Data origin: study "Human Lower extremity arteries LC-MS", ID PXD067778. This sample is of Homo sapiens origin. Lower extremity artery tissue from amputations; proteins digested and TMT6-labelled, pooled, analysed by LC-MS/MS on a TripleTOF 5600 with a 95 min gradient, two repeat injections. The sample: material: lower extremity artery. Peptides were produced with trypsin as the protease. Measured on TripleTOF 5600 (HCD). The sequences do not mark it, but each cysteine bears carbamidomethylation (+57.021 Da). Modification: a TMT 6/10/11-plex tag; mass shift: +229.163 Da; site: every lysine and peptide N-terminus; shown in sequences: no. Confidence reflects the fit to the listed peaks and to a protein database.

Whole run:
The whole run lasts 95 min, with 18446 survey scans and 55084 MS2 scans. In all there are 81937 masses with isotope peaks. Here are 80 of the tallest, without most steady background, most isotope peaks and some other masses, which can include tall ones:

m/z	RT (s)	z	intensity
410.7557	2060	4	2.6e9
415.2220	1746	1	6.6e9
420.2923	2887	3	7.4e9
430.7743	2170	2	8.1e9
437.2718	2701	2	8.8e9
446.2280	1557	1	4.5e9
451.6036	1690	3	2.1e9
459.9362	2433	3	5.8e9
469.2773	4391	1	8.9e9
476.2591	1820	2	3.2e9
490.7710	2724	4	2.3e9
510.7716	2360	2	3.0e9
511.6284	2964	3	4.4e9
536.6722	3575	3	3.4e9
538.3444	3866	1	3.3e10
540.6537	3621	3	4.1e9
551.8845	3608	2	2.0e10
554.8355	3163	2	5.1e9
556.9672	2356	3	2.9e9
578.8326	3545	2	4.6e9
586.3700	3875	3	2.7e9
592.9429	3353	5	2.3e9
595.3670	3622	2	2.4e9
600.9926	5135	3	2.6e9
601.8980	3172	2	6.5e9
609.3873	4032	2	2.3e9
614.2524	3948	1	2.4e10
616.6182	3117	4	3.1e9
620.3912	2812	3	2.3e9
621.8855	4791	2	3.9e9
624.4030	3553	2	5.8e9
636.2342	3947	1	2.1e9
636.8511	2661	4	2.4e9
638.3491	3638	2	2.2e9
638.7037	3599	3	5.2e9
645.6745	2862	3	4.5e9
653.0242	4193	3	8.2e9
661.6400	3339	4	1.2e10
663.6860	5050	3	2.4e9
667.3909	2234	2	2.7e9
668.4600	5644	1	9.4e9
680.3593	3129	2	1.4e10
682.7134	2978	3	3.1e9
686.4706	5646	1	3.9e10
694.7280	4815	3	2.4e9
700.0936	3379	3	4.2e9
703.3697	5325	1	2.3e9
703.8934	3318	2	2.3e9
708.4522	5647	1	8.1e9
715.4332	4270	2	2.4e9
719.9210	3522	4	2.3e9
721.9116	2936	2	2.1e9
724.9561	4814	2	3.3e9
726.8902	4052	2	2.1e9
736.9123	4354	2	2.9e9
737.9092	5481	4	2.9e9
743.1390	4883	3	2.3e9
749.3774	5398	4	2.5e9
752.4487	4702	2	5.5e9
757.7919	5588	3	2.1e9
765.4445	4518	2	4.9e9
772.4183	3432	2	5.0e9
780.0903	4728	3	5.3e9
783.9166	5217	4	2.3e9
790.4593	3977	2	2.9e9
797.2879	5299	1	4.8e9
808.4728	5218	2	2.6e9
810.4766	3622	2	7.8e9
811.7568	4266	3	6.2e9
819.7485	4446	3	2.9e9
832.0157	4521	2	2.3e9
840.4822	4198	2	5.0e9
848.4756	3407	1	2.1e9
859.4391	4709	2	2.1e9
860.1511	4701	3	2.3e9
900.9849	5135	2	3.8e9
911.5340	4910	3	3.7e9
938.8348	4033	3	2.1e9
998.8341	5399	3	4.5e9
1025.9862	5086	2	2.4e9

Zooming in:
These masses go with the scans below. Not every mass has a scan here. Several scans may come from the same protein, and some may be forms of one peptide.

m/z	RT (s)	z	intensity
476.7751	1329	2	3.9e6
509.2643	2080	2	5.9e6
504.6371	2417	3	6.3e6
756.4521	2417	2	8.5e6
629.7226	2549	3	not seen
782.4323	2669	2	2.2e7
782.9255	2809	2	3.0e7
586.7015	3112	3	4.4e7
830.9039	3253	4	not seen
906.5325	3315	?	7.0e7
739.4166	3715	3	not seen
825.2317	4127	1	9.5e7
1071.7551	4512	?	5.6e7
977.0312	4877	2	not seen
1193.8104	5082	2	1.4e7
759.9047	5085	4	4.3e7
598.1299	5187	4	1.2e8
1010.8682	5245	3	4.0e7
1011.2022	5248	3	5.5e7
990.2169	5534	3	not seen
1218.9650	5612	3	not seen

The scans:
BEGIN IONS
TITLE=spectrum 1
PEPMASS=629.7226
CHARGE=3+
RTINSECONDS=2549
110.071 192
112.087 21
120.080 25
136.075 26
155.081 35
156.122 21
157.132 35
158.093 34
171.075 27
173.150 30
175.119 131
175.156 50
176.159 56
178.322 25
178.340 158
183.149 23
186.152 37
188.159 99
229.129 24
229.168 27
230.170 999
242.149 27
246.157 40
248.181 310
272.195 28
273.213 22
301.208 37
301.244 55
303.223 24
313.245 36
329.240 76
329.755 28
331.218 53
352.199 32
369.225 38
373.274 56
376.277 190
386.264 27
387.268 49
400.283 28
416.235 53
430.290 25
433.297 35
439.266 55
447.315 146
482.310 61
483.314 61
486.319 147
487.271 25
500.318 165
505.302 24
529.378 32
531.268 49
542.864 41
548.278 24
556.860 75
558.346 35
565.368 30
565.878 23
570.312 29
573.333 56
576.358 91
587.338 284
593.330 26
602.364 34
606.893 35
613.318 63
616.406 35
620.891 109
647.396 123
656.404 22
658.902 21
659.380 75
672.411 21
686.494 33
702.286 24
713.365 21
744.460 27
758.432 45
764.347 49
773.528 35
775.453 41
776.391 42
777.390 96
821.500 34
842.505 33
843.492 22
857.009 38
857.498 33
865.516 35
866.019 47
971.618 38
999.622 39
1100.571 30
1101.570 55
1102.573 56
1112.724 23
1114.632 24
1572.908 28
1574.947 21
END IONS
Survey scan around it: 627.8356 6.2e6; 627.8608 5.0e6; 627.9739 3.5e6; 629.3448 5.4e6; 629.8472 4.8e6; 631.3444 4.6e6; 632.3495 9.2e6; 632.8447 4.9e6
Best hit: VKSPELQAEAK (99%)
From: Apolipoprotein A-II (APOA2, P02652)
Assigned peaks: {"230.170": "cleaved tag", "376.277": "y1", "500.318": "b5^2", "447.315": "y2", "647.396": "y4", "620.891": "b7^2", "576.358": "y3", "329.240": "b1", "556.860": "b6^2", "301.244": "a1", "387.268": "b3^2", "758.432": "y5-NH3", "775.453": "y5", "999.622": "b5", "773.528": "b3", "558.346": "y3-H2O", "686.494": "b2", "430.290": "y2-NH3", "1114.632": "y8", "1112.724": "b6", "656.404": "b8^2"}

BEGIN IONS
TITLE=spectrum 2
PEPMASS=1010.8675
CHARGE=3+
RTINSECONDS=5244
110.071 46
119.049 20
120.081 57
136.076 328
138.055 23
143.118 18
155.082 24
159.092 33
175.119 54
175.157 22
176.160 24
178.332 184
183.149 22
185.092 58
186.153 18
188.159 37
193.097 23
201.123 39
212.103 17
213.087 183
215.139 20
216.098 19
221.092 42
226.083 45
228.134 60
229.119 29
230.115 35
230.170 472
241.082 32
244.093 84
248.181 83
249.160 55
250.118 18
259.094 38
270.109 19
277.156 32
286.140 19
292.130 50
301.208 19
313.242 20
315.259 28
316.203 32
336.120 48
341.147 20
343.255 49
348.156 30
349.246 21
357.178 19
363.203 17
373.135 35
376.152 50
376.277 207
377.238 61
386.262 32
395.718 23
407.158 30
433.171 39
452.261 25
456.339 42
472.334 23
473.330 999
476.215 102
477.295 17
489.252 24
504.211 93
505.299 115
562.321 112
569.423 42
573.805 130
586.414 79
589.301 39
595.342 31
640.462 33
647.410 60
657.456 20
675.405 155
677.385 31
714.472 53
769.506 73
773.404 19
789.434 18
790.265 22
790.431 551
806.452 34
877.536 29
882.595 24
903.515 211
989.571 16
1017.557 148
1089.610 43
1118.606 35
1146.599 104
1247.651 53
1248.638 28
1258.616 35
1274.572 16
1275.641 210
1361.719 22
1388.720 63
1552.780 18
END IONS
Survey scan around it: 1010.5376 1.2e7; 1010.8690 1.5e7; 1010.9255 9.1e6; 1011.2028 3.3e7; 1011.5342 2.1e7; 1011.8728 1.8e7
Best hit: FQGLDLNEELYLGGYPDYGAIPK (99%)
From: Basement membrane-specific heparan sulfate proteoglycan core protein (HSPG2, P98160)
Assigned peaks: {"473.330": "y2", "790.431": "b5", "230.170": "cleaved tag", "136.076": "Y immonium", "903.515": "b6", "1275.641": "b9", "376.277": "y1", "213.087": "int(PD)", "675.405": "b4", "1017.557": "b7", "505.299": "b2", "562.321": "b3", "1146.599": "b8", "504.211": "int(PDYGA)", "244.093": "int(NE)", "586.414": "y3", "1388.720": "b10", "377.238": "b1", "647.410": "a4", "228.134": "int(LN)", "185.092": "int(PD-CO)", "120.081": "F immonium", "249.160": "int(LY-CO)", "1247.651": "a9", "714.472": "y5", "292.130": "int(YGA)", "376.152": "int(YPD)", "336.120": "int(DYG)", "226.083": "int(NE-H2O)", "1089.610": "y8", "221.092": "int(GY)", "201.123": "int(LD-CO)", "433.171": "int(GYPD)", "259.094": "int(EE)", "373.135": "int(NEE)", "1258.616": "b9-NH3", "1118.606": "a8", "277.156": "int(LY)", "241.082": "int(EE-H2O)", "407.158": "int(DYGA)", "229.119": "int(LD)", "877.536": "y6", "193.097": "int(GY-CO)", "349.246": "a1", "657.456": "y4", "357.178": "int(LNE)", "216.098": "int(NE-CO)", "773.404": "b5-NH3", "286.140": "int(GLD)"}

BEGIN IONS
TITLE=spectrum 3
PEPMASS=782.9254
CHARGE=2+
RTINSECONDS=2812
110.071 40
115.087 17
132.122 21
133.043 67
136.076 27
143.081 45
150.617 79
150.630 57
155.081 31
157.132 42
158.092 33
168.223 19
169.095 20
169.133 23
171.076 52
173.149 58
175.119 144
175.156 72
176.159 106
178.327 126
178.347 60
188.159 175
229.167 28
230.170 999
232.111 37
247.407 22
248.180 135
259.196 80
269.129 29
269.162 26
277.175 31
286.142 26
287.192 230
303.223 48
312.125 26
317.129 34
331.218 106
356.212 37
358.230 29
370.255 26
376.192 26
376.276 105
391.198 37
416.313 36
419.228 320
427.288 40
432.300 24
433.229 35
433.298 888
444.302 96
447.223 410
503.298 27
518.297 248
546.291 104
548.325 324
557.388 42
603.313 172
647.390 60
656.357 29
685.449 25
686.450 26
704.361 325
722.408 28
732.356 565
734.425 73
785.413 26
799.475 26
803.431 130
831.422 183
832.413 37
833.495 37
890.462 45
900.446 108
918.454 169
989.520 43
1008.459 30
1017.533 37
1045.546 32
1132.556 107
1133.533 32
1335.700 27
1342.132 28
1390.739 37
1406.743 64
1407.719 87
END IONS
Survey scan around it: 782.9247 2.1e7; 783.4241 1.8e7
Best hit: GCVGEVSVN(+0.98)GK (99%)
From: Basement membrane-specific heparan sulfate proteoglycan core protein (HSPG2, P98160)
Assigned peaks: {"230.170": "cleaved tag", "433.298": "y2", "732.356": "b5", "447.223": "b2", "704.361": "a5", "548.325": "y3", "419.228": "a2", "518.297": "a3", "287.192": "b1", "831.422": "b6", "603.313": "b4", "918.454": "b7", "803.431": "a6", "900.446": "b7-H2O", "1132.556": "b9", "376.276": "y1", "546.291": "b3", "259.196": "a1", "734.425": "y5", "133.043": "C(cam) immonium", "647.390": "y4", "890.462": "a7", "1017.533": "b8", "833.495": "y6", "317.129": "int(CVG)", "286.142": "int(VGE)"}

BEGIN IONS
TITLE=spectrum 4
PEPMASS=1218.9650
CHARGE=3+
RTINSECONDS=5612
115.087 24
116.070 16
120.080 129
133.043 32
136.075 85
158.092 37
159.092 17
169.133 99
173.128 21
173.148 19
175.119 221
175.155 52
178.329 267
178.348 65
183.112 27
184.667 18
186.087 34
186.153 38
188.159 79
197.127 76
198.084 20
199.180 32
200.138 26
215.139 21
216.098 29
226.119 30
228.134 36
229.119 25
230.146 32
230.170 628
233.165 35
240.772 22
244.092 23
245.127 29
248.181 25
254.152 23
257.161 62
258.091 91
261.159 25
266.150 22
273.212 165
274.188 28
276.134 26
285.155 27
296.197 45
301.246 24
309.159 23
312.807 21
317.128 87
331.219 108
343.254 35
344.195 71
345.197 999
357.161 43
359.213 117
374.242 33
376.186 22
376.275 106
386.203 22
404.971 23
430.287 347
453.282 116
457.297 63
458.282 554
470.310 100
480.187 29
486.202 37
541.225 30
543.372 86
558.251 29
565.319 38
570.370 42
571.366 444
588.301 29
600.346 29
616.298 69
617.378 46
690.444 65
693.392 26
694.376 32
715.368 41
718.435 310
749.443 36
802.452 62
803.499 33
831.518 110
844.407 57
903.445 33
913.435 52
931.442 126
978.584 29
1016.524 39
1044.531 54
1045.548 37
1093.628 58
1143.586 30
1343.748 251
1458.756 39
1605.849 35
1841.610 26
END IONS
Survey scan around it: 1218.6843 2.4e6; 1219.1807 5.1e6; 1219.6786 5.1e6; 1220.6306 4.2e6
Best hit: EPCVESLVSQYFQTVTDYGKDLMEK at M+1 (90%)
From: Apolipoprotein A-II (APOA2, P02652)
Assigned peaks: {"230.170": "cleaved tag", "120.080": "F immonium", "931.442": "b6", "359.213": "b1", "331.219": "a1", "376.275": "y1", "136.075": "Y immonium", "616.298": "b3", "844.407": "b5", "1044.531": "b7", "913.435": "b6-H2O", "715.368": "b4", "1016.524": "a7", "749.443": "y4", "903.445": "a6", "133.043": "C(cam) immonium", "1143.586": "b8", "588.301": "a3"}

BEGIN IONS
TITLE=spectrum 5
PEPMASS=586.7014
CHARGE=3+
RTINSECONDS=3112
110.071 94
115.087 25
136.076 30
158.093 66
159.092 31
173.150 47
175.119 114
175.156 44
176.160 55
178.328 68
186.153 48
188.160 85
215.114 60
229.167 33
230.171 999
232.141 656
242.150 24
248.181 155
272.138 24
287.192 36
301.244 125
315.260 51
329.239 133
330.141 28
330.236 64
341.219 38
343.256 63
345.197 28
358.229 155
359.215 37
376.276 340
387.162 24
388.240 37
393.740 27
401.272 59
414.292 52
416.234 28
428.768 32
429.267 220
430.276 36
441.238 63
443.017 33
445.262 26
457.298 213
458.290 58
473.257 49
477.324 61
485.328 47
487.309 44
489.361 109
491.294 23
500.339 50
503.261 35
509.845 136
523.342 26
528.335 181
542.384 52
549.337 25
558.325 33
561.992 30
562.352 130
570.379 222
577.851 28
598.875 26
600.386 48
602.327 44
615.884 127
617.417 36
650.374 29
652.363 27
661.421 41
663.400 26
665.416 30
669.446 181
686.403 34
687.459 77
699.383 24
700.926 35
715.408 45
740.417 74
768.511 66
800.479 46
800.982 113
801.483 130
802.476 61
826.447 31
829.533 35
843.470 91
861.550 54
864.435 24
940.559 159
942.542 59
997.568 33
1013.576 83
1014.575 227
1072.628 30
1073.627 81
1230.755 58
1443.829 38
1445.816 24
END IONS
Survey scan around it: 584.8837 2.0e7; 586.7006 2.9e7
Best hit: QAVPDKVWK (99%)
From: Cadherin-13 (CDH13, P55290)
Assigned peaks: {"230.171": "cleaved tag", "376.276": "y1", "429.267": "b2", "528.335": "b3", "358.229": "b1", "509.845": "y4^2", "562.352": "y2", "615.884": "y6^2", "740.417": "b5", "330.236": "a1", "401.272": "a2", "1230.755": "y6", "500.339": "a3", "661.421": "y3", "700.926": "y8^2", "159.092": "W immonium", "665.416": "y7^2", "598.875": "b7^2", "549.337": "b6^2"}

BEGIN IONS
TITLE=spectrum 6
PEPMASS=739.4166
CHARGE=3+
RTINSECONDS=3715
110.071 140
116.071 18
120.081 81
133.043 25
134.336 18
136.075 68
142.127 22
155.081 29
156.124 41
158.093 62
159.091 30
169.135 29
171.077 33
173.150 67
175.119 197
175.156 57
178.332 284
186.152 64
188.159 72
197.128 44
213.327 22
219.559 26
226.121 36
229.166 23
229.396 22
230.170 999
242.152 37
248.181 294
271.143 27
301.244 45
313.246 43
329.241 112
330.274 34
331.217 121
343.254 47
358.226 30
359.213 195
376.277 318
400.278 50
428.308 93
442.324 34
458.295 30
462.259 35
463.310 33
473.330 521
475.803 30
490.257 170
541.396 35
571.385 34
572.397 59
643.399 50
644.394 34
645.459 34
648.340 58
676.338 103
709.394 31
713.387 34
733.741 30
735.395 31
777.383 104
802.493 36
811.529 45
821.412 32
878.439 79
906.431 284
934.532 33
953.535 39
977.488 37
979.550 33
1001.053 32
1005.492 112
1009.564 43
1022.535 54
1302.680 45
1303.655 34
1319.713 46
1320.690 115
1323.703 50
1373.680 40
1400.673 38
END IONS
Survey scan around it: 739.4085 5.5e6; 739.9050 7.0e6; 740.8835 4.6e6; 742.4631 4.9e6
Best hit: unknown

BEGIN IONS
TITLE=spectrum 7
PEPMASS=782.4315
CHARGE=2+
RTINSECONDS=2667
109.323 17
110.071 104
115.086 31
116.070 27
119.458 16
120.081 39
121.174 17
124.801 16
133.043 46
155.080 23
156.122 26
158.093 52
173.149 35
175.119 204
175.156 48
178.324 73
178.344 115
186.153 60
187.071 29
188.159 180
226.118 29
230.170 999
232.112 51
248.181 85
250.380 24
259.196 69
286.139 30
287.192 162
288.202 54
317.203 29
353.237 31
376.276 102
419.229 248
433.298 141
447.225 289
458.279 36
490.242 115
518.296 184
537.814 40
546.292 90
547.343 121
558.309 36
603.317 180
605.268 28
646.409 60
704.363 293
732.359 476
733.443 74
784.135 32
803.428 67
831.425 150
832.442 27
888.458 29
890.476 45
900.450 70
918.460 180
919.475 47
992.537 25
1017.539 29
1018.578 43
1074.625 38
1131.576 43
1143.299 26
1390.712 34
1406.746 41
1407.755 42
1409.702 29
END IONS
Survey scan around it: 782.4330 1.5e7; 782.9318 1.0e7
Relative to scan 3, this peptide measures about 0.99 Da lighter. The peaks in common include that scan's b3, b4, b5, b6, b7, b8, y1 and y2. Moved by the same mass: that scan's b9 to 1131.576, y3 to 547.343, y4 to 646.409, y5 to 733.443.
Best hit: GCVGEVSVNGK (99%)
From: Basement membrane-specific heparan sulfate proteoglycan core protein (HSPG2, P98160)
Assigned peaks: {"230.170": "cleaved tag", "732.359": "b5", "704.363": "a5", "447.225": "b2", "419.229": "a2", "518.296": "a3", "918.460": "b7", "603.317": "b4", "287.192": "b1", "831.425": "b6", "433.298": "y2", "547.343": "y3", "376.276": "y1", "546.292": "b3", "733.443": "y5", "900.450": "b7-H2O", "259.196": "a1", "803.428": "a6", "646.409": "y4", "133.043": "C(cam) immonium", "1131.576": "b9", "1018.578": "y8", "286.139": "int(VGE)", "187.071": "int(GE)", "1017.539": "b8"}

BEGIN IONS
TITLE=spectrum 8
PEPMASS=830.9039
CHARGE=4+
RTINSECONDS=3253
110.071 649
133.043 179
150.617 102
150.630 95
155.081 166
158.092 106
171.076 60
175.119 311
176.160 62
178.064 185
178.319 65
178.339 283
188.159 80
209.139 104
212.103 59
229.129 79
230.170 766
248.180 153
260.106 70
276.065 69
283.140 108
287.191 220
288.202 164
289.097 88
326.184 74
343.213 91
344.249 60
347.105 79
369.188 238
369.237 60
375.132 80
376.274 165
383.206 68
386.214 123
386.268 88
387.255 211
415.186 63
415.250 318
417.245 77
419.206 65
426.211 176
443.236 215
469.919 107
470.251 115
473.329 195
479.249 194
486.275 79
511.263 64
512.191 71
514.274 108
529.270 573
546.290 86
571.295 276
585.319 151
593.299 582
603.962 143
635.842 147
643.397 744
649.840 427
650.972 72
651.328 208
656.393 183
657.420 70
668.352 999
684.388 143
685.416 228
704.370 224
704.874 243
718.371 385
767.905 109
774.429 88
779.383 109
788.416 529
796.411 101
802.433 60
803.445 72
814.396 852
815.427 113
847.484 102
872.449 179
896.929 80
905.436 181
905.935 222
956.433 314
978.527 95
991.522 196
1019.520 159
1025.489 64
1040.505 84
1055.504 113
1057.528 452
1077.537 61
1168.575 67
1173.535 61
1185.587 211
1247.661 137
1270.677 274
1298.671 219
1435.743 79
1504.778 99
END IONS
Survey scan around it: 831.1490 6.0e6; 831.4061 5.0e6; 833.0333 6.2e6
Best hit: RLGEPCDQLHVCDASQGLVCQPGAGPGGR (99%)
From: CCN family member 5 (CCN5, O76076)
Assigned peaks: {"668.352": "y8", "230.170": "cleaved tag", "110.071": "H immonium", "593.299": "b8^2", "529.270": "b7^2", "1057.528": "b7", "649.840": "b9^2", "718.371": "b10^2", "956.433": "y10", "175.119": "y1", "571.295": "y7", "1270.677": "a9", "369.188": "y4-NH3", "685.416": "b4", "905.935": "b13^2 13C", "1298.671": "b9", "443.236": "y5", "1185.587": "b8", "651.328": "y8-NH3", "479.249": "b10^3", "905.436": "b13^2", "133.043": "C(cam) immonium", "426.211": "y5-NH3", "155.081": "int(PG)", "603.962": "b13^3", "386.214": "y4", "1055.504": "y11", "767.905": "b11^2", "779.383": "y9-NH3", "283.140": "int(QPG)", "514.274": "y6", "158.092": "y1-NH3", "796.411": "y9", "343.213": "b4^2", "289.097": "int(CQ)", "386.268": "b1", "1040.505": "b7-NH3", "896.929": "b13-NH3^2", "375.132": "int(VCD)", "1435.743": "b10", "512.191": "int(HVCD)", "260.106": "int(VC)", "657.420": "a4", "276.065": "int(CD)", "1168.575": "y12", "212.103": "int(GPG)"}

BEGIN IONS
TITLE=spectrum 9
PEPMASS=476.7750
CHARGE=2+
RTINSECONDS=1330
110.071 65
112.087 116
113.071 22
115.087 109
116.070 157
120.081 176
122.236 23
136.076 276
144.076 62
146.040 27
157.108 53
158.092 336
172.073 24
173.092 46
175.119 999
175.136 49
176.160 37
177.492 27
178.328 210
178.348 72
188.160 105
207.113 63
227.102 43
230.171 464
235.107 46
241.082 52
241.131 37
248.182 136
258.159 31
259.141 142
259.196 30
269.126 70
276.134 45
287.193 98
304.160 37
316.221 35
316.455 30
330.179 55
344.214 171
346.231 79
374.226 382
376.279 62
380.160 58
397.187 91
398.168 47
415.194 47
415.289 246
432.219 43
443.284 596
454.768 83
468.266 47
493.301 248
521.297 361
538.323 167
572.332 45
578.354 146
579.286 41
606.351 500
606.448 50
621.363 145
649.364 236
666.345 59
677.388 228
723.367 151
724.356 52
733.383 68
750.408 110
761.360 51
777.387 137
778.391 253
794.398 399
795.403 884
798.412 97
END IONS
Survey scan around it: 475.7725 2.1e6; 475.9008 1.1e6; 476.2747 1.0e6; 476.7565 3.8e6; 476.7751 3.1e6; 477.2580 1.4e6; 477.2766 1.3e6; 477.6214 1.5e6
Best hit: unassigned

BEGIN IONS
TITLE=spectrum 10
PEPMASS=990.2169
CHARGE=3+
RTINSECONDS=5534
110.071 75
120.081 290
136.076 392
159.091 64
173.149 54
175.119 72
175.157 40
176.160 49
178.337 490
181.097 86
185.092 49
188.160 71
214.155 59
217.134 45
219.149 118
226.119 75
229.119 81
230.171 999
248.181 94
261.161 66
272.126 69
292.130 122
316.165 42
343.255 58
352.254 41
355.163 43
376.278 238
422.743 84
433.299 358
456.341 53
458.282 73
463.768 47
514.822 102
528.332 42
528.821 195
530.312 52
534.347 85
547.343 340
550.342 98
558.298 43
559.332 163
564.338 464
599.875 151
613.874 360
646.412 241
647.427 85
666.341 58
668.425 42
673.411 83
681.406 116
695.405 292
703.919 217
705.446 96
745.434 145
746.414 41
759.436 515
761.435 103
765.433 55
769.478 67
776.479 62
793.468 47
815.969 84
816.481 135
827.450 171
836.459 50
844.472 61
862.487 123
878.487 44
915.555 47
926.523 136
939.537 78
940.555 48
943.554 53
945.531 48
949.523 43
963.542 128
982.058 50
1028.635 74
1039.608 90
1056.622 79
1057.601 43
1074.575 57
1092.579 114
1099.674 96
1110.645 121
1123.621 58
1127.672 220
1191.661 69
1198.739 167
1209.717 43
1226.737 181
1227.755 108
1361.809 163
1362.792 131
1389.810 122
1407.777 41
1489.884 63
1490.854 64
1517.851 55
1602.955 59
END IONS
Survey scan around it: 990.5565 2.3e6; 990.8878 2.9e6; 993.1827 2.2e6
Best hit: TLDREVIAVYQLFVETTDVNGK (99%)
From: Cadherin-13 (CDH13, P55290)
Assigned peaks: {"230.171": "cleaved tag", "759.436": "b11^2", "564.338": "b8^2", "136.076": "Y immonium", "613.874": "b9^2", "433.299": "y2", "547.343": "y3", "695.405": "b10^2", "120.081": "F immonium", "646.412": "y4", "376.278": "y1", "1127.672": "b8", "528.821": "b7^2", "1226.737": "b9", "827.450": "b5-NH3", "1198.739": "a9", "559.332": "b3", "1361.809": "a10", "926.523": "b6-NH3", "816.481": "a5", "963.542": "y7", "862.487": "y6", "292.130": "int(YQ)", "1389.810": "b10", "1110.645": "b8-NH3", "1092.579": "y8", "761.435": "y5", "1099.674": "a8", "1039.608": "b7-NH3", "815.969": "b12^2", "422.743": "b5^2", "229.119": "int(LD)", "1056.622": "b7", "1028.635": "a7", "1191.661": "y9", "261.161": "int(LF)", "844.472": "b5", "1074.575": "y8-H2O", "1517.851": "b11", "943.554": "b6", "530.312": "y3-NH3", "945.531": "y7-H2O", "915.555": "a6", "463.768": "b6-NH3^2", "1209.717": "b9-NH3"}

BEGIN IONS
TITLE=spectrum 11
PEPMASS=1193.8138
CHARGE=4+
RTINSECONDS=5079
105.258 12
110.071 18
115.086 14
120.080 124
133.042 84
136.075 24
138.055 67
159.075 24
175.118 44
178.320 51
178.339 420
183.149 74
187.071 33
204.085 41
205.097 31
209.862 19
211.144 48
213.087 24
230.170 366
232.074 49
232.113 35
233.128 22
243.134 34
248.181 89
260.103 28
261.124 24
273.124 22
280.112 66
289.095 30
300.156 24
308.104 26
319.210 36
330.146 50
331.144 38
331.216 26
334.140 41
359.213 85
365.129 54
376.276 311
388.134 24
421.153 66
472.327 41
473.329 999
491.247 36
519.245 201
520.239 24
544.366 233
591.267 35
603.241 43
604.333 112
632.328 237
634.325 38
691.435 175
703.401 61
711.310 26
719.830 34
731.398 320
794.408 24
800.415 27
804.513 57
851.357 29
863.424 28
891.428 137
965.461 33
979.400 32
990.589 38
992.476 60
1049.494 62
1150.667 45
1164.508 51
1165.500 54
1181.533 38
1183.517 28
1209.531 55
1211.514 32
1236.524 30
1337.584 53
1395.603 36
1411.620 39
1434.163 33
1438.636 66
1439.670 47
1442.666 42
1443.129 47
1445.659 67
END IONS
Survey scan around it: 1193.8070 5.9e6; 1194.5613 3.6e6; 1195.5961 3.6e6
Best hit: ECLVCTGCQTPLAGQQFTSRDEDPYCVACFGELFAPK at M+2 (85%); alternatively none of these (15%)
From: Four and a half LIM domains protein 3 (FHL3, Q13643)
Assigned peaks: {"473.329": "y2", "230.170": "cleaved tag", "731.398": "b4", "376.276": "y1", "632.328": "b3", "544.366": "y3", "519.245": "b2", "691.435": "y4", "891.428": "b5", "120.080": "F immonium", "604.333": "a3", "359.213": "b1", "133.042": "C(cam) immonium", "183.149": "int(PL-CO)", "421.153": "int(PYC)", "1438.636": "b10", "280.112": "int(CF-CO)", "1049.494": "b7", "703.401": "a4", "992.476": "b6", "804.513": "y5", "1209.531": "b8", "365.129": "int(CFG)", "1337.584": "b9", "232.074": "int(AC)", "211.144": "int(PL)", "334.140": "int(FGE)", "990.589": "y7", "1181.533": "a8", "331.144": "int(CVA)", "491.247": "a2", "243.134": "int(EL)", "187.071": "int(GE)", "205.097": "int(FG)", "289.095": "int(CQ)", "331.216": "a1", "308.104": "int(CF)", "159.075": "int(TG)", "136.075": "Y immonium", "213.087": "int(DP)", "261.124": "int(PY)", "300.156": "int(GEL)", "233.128": "int(PY-CO)"}

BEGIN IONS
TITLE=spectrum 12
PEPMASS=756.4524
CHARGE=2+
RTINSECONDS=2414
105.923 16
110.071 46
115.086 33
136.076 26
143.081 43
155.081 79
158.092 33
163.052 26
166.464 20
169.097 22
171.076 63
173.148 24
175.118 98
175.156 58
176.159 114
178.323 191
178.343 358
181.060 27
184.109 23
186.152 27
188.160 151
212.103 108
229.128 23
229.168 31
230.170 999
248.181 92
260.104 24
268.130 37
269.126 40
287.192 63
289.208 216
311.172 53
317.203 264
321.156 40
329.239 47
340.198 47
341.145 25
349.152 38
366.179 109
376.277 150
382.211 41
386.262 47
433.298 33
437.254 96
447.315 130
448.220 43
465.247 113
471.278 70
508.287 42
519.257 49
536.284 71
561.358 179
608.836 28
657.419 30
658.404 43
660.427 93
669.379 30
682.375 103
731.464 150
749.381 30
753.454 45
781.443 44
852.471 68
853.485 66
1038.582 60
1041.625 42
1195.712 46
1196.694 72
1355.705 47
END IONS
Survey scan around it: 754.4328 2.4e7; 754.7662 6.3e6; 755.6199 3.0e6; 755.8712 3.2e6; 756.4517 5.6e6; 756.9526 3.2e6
Best hit: SPGPNVAVNAK (99%)
From: Basement membrane-specific heparan sulfate proteoglycan core protein (HSPG2, P98160)
Assigned peaks: {"230.170": "cleaved tag", "317.203": "b1", "289.208": "a1", "561.358": "y3", "376.277": "y1", "731.464": "y5", "447.315": "y2", "465.247": "int(PGPNV)", "366.179": "int(PGPN)", "682.375": "b5", "660.427": "y4", "536.284": "int(PGPNVA)", "471.278": "b3", "311.172": "int(PNV)", "386.262": "a2", "1195.712": "y10", "781.443": "b6", "1041.625": "y8", "382.211": "int(PNVA)", "269.126": "int(GPN)"}

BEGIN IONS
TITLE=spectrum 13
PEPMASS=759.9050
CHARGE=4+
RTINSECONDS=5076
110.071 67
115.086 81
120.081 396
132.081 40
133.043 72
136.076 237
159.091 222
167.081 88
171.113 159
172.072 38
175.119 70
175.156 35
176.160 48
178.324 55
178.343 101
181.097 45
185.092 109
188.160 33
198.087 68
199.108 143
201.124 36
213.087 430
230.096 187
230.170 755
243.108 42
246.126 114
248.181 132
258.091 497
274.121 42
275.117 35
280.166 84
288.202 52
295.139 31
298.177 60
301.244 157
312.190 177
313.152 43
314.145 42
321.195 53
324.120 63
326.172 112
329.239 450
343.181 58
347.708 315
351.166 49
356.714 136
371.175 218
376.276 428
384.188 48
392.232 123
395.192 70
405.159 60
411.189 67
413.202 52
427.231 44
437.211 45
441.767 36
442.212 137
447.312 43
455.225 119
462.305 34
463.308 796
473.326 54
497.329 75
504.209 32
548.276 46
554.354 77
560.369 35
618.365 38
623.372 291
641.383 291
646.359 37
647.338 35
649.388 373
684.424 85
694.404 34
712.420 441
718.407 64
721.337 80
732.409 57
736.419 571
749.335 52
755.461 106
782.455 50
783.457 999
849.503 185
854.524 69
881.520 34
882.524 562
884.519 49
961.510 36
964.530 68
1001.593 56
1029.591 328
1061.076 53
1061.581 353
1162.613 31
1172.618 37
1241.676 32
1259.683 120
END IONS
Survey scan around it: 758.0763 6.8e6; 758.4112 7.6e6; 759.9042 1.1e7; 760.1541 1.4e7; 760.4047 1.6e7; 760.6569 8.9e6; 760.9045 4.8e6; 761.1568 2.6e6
Best hit: VPAGSAAVFPCIASGYPTPDISWSK (99%)
From: Basement membrane-specific heparan sulfate proteoglycan core protein (HSPG2, P98160)
Assigned peaks: {"783.457": "b7", "463.308": "y2", "230.170": "cleaved tag", "736.419": "y4", "882.524": "b8", "258.091": "int(PC)", "329.239": "b1", "712.420": "b6", "213.087": "int(PD)", "376.276": "y1", "120.081": "F immonium", "649.388": "y3", "1061.581": "y7", "1029.591": "b9", "641.383": "b5", "623.372": "b5-H2O", "136.076": "Y immonium", "159.091": "W immonium", "371.175": "int(PCI)", "230.096": "int(PC-CO)", "849.503": "y5", "171.113": "int(AV)", "301.244": "a1", "199.108": "int(PT)", "442.212": "int(PCIA)", "1259.683": "y9", "455.225": "int(PAGSAA)", "246.126": "int(CI-CO)", "326.172": "int(PDI)", "185.092": "int(PD-CO)", "755.461": "a7", "684.424": "a6", "554.354": "b4", "497.329": "b3", "133.043": "C(cam) immonium", "854.524": "a8", "964.530": "y6", "411.189": "int(PTPD)", "718.407": "y4-H2O", "405.159": "int(FPC)", "1001.593": "a9", "413.202": "int(PDIS)", "384.188": "int(PAGSA)", "181.097": "int(PT-H2O)", "313.152": "int(PAGS)", "274.121": "int(CI)", "201.124": "int(IS)", "694.404": "b6-H2O", "1241.676": "y9-H2O"}

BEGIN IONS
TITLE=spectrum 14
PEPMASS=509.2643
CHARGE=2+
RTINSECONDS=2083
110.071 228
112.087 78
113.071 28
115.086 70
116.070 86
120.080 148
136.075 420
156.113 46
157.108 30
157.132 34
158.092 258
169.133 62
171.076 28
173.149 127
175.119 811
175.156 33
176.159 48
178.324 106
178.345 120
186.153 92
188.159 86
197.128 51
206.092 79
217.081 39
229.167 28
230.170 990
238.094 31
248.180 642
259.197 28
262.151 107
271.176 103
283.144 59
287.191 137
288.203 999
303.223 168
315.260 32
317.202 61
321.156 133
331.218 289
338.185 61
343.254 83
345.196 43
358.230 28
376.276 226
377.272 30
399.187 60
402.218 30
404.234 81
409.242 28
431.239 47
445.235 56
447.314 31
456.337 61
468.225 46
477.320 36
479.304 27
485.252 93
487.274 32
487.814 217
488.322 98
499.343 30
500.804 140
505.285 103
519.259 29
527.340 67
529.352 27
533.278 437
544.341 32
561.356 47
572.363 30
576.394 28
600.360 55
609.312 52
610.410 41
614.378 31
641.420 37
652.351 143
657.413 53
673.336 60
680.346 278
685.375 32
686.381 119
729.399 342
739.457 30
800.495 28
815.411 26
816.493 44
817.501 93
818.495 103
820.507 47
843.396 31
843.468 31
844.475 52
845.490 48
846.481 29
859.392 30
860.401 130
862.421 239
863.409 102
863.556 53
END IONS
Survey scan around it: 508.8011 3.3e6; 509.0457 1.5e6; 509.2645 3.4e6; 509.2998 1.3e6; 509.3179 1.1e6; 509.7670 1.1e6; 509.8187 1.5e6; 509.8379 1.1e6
Best hit: not identified

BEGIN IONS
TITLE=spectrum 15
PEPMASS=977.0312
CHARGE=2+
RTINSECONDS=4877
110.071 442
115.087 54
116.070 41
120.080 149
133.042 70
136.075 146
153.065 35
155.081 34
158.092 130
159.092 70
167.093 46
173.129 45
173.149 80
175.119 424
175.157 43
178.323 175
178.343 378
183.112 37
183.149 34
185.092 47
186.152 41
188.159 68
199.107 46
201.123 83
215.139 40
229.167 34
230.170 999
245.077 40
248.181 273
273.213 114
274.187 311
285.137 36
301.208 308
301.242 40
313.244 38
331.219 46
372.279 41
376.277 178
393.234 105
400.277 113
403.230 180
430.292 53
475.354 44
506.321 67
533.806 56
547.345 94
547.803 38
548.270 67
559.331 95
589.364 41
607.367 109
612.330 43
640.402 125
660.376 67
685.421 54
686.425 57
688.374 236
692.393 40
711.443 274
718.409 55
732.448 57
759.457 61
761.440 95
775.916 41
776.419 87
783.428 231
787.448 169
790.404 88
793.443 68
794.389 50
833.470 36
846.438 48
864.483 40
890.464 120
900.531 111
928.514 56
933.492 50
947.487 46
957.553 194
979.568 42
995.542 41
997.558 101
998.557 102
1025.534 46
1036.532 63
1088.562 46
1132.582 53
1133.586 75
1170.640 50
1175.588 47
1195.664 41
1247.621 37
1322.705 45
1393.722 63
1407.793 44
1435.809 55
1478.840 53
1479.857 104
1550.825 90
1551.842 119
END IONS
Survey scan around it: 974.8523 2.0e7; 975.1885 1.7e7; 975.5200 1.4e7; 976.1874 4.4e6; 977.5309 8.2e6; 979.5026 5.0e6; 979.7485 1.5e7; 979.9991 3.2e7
Best hit: AVFVDLEPTVIDEVR + a sodium ion in place of a proton (+21.982 Da) (site open) (90%)
From: Tubulin alpha-1B chain (TUBA1B, P68363) (or a close relative)
Assigned peaks: {"230.170": "cleaved tag", "175.119": "y1", "274.187": "y2", "301.208": "b1", "783.428": "b5", "403.230": "y3", "120.080": "F immonium", "158.092": "y1-NH3", "1551.842": "b12 13C", "273.213": "a1", "400.277": "b2", "998.557": "a7 13C", "997.558": "a7", "547.345": "b3", "1550.825": "b12", "928.514": "y8", "1435.809": "b11", "1170.640": "y10", "1025.534": "b7", "1322.705": "b10", "372.279": "a2"}

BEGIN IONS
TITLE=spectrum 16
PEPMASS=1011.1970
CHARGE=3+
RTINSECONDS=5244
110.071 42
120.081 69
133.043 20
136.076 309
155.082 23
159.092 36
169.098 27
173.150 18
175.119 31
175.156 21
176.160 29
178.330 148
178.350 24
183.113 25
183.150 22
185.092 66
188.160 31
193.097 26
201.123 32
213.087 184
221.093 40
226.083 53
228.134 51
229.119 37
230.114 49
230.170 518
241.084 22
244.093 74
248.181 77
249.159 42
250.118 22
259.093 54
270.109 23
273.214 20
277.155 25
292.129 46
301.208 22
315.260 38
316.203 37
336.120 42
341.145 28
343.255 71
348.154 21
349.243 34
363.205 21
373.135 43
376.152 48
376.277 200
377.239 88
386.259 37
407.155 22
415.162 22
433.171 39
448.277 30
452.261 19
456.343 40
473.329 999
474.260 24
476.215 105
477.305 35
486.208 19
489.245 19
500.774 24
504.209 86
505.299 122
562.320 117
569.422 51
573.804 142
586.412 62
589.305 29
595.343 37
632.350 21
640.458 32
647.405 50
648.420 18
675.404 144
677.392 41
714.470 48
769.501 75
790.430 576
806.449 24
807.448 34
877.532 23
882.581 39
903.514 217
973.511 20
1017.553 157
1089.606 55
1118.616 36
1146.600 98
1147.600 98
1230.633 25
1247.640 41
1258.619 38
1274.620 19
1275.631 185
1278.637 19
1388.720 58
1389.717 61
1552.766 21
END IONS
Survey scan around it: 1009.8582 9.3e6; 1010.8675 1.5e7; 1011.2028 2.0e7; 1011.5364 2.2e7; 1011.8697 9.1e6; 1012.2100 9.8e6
Best hit: FQGLDLNEELYLGGYPDYGAIPK at M+1 (35%); alternatively none of these (65%)
From: Basement membrane-specific heparan sulfate proteoglycan core protein (HSPG2, P98160), if the peptide is right
Assigned peaks: {"473.329": "y2", "790.430": "b5", "230.170": "cleaved tag", "136.076": "Y immonium", "903.514": "b6", "376.277": "y1", "1275.631": "b9", "213.087": "int(PD)", "1017.553": "b7", "675.404": "b4", "505.299": "b2", "562.320": "b3", "1147.600": "b8 13C", "1146.600": "b8", "377.239": "b1", "504.209": "int(PDYGA)", "244.093": "int(NE)", "120.081": "F immonium", "185.092": "int(PD-CO)", "586.412": "y3", "1389.717": "b10 13C", "1388.720": "b10", "1089.606": "y8", "259.093": "int(EE)", "226.083": "int(NE-H2O)", "228.134": "int(LN)", "647.405": "a4", "376.152": "int(YPD)", "714.470": "y5", "292.129": "int(YGA)", "373.135": "int(NEE)", "336.120": "int(DYG)", "249.159": "int(LY-CO)", "1247.640": "a9", "221.093": "int(GY)", "433.171": "int(GYPD)", "1258.619": "b9-NH3", "229.119": "int(LD)", "477.305": "a2", "349.243": "a1", "201.123": "int(LD-CO)", "193.097": "int(GY-CO)", "277.155": "int(LY)", "877.532": "y6", "241.084": "int(EE-H2O)", "407.155": "int(DYGA)"}

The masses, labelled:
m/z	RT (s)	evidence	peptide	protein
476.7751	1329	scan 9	no label	-
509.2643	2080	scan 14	no label	-
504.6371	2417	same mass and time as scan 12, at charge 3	SPGPNVAVNAK	HSPG2
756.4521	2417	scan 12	SPGPNVAVNAK	HSPG2
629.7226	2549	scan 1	VKSPELQAEAK	APOA2
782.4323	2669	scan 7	GCVGEVSVNGK	HSPG2
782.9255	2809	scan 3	GCVGEVSVN(+0.98)GK	HSPG2
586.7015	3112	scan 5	QAVPDKVWK	CDH13
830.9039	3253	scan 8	RLGEPCDQLHVCDASQGLVCQPGAGPGGR	CCN5
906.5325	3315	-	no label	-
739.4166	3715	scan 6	no label	-
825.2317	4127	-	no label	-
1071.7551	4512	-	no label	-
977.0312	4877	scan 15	AVFVDLEPTVIDEVR with a sodium ion in place of a proton (+21.982 Da); the site is not settled	TUBA1B (or a close relative)
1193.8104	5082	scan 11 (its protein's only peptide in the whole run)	ECLVCTGCQTPLAGQQFTSRDEDPYCVACFGELFAPK at M+2	FHL3 (rests on one peptide)
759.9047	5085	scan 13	VPAGSAAVFPCIASGYPTPDISWSK	HSPG2
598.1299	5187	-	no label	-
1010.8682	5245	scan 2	FQGLDLNEELYLGGYPDYGAIPK	HSPG2
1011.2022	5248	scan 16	FQGLDLNEELYLGGYPDYGAIPK at M+1 (only a guess)	HSPG2, if the peptide is right
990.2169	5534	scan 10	TLDREVIAVYQLFVETTDVNGK	CDH13
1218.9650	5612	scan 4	EPCVESLVSQYFQTVTDYGKDLMEK at M+1	APOA2

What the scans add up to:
- Scans 1 and 4: 2 peptides of Apolipoprotein A-II (APOA2, P02652). These scans cover residues 27-62 of its 100 residues.
- Scans 2, 3, 7, 12 and 13: 4 peptides of Basement membrane-specific heparan sulfate proteoglycan core protein (HSPG2, P98160). These scans cover residues 3586-3610, 3787-3809, 4075-4085 and 4319-4329 of its 4391 residues. Scan 16 may belong here too.
- Scans 5 and 10: 2 peptides of Cadherin-13 (CDH13, P55290). These scans cover residues 202-223 and 625-633 of its 713 residues.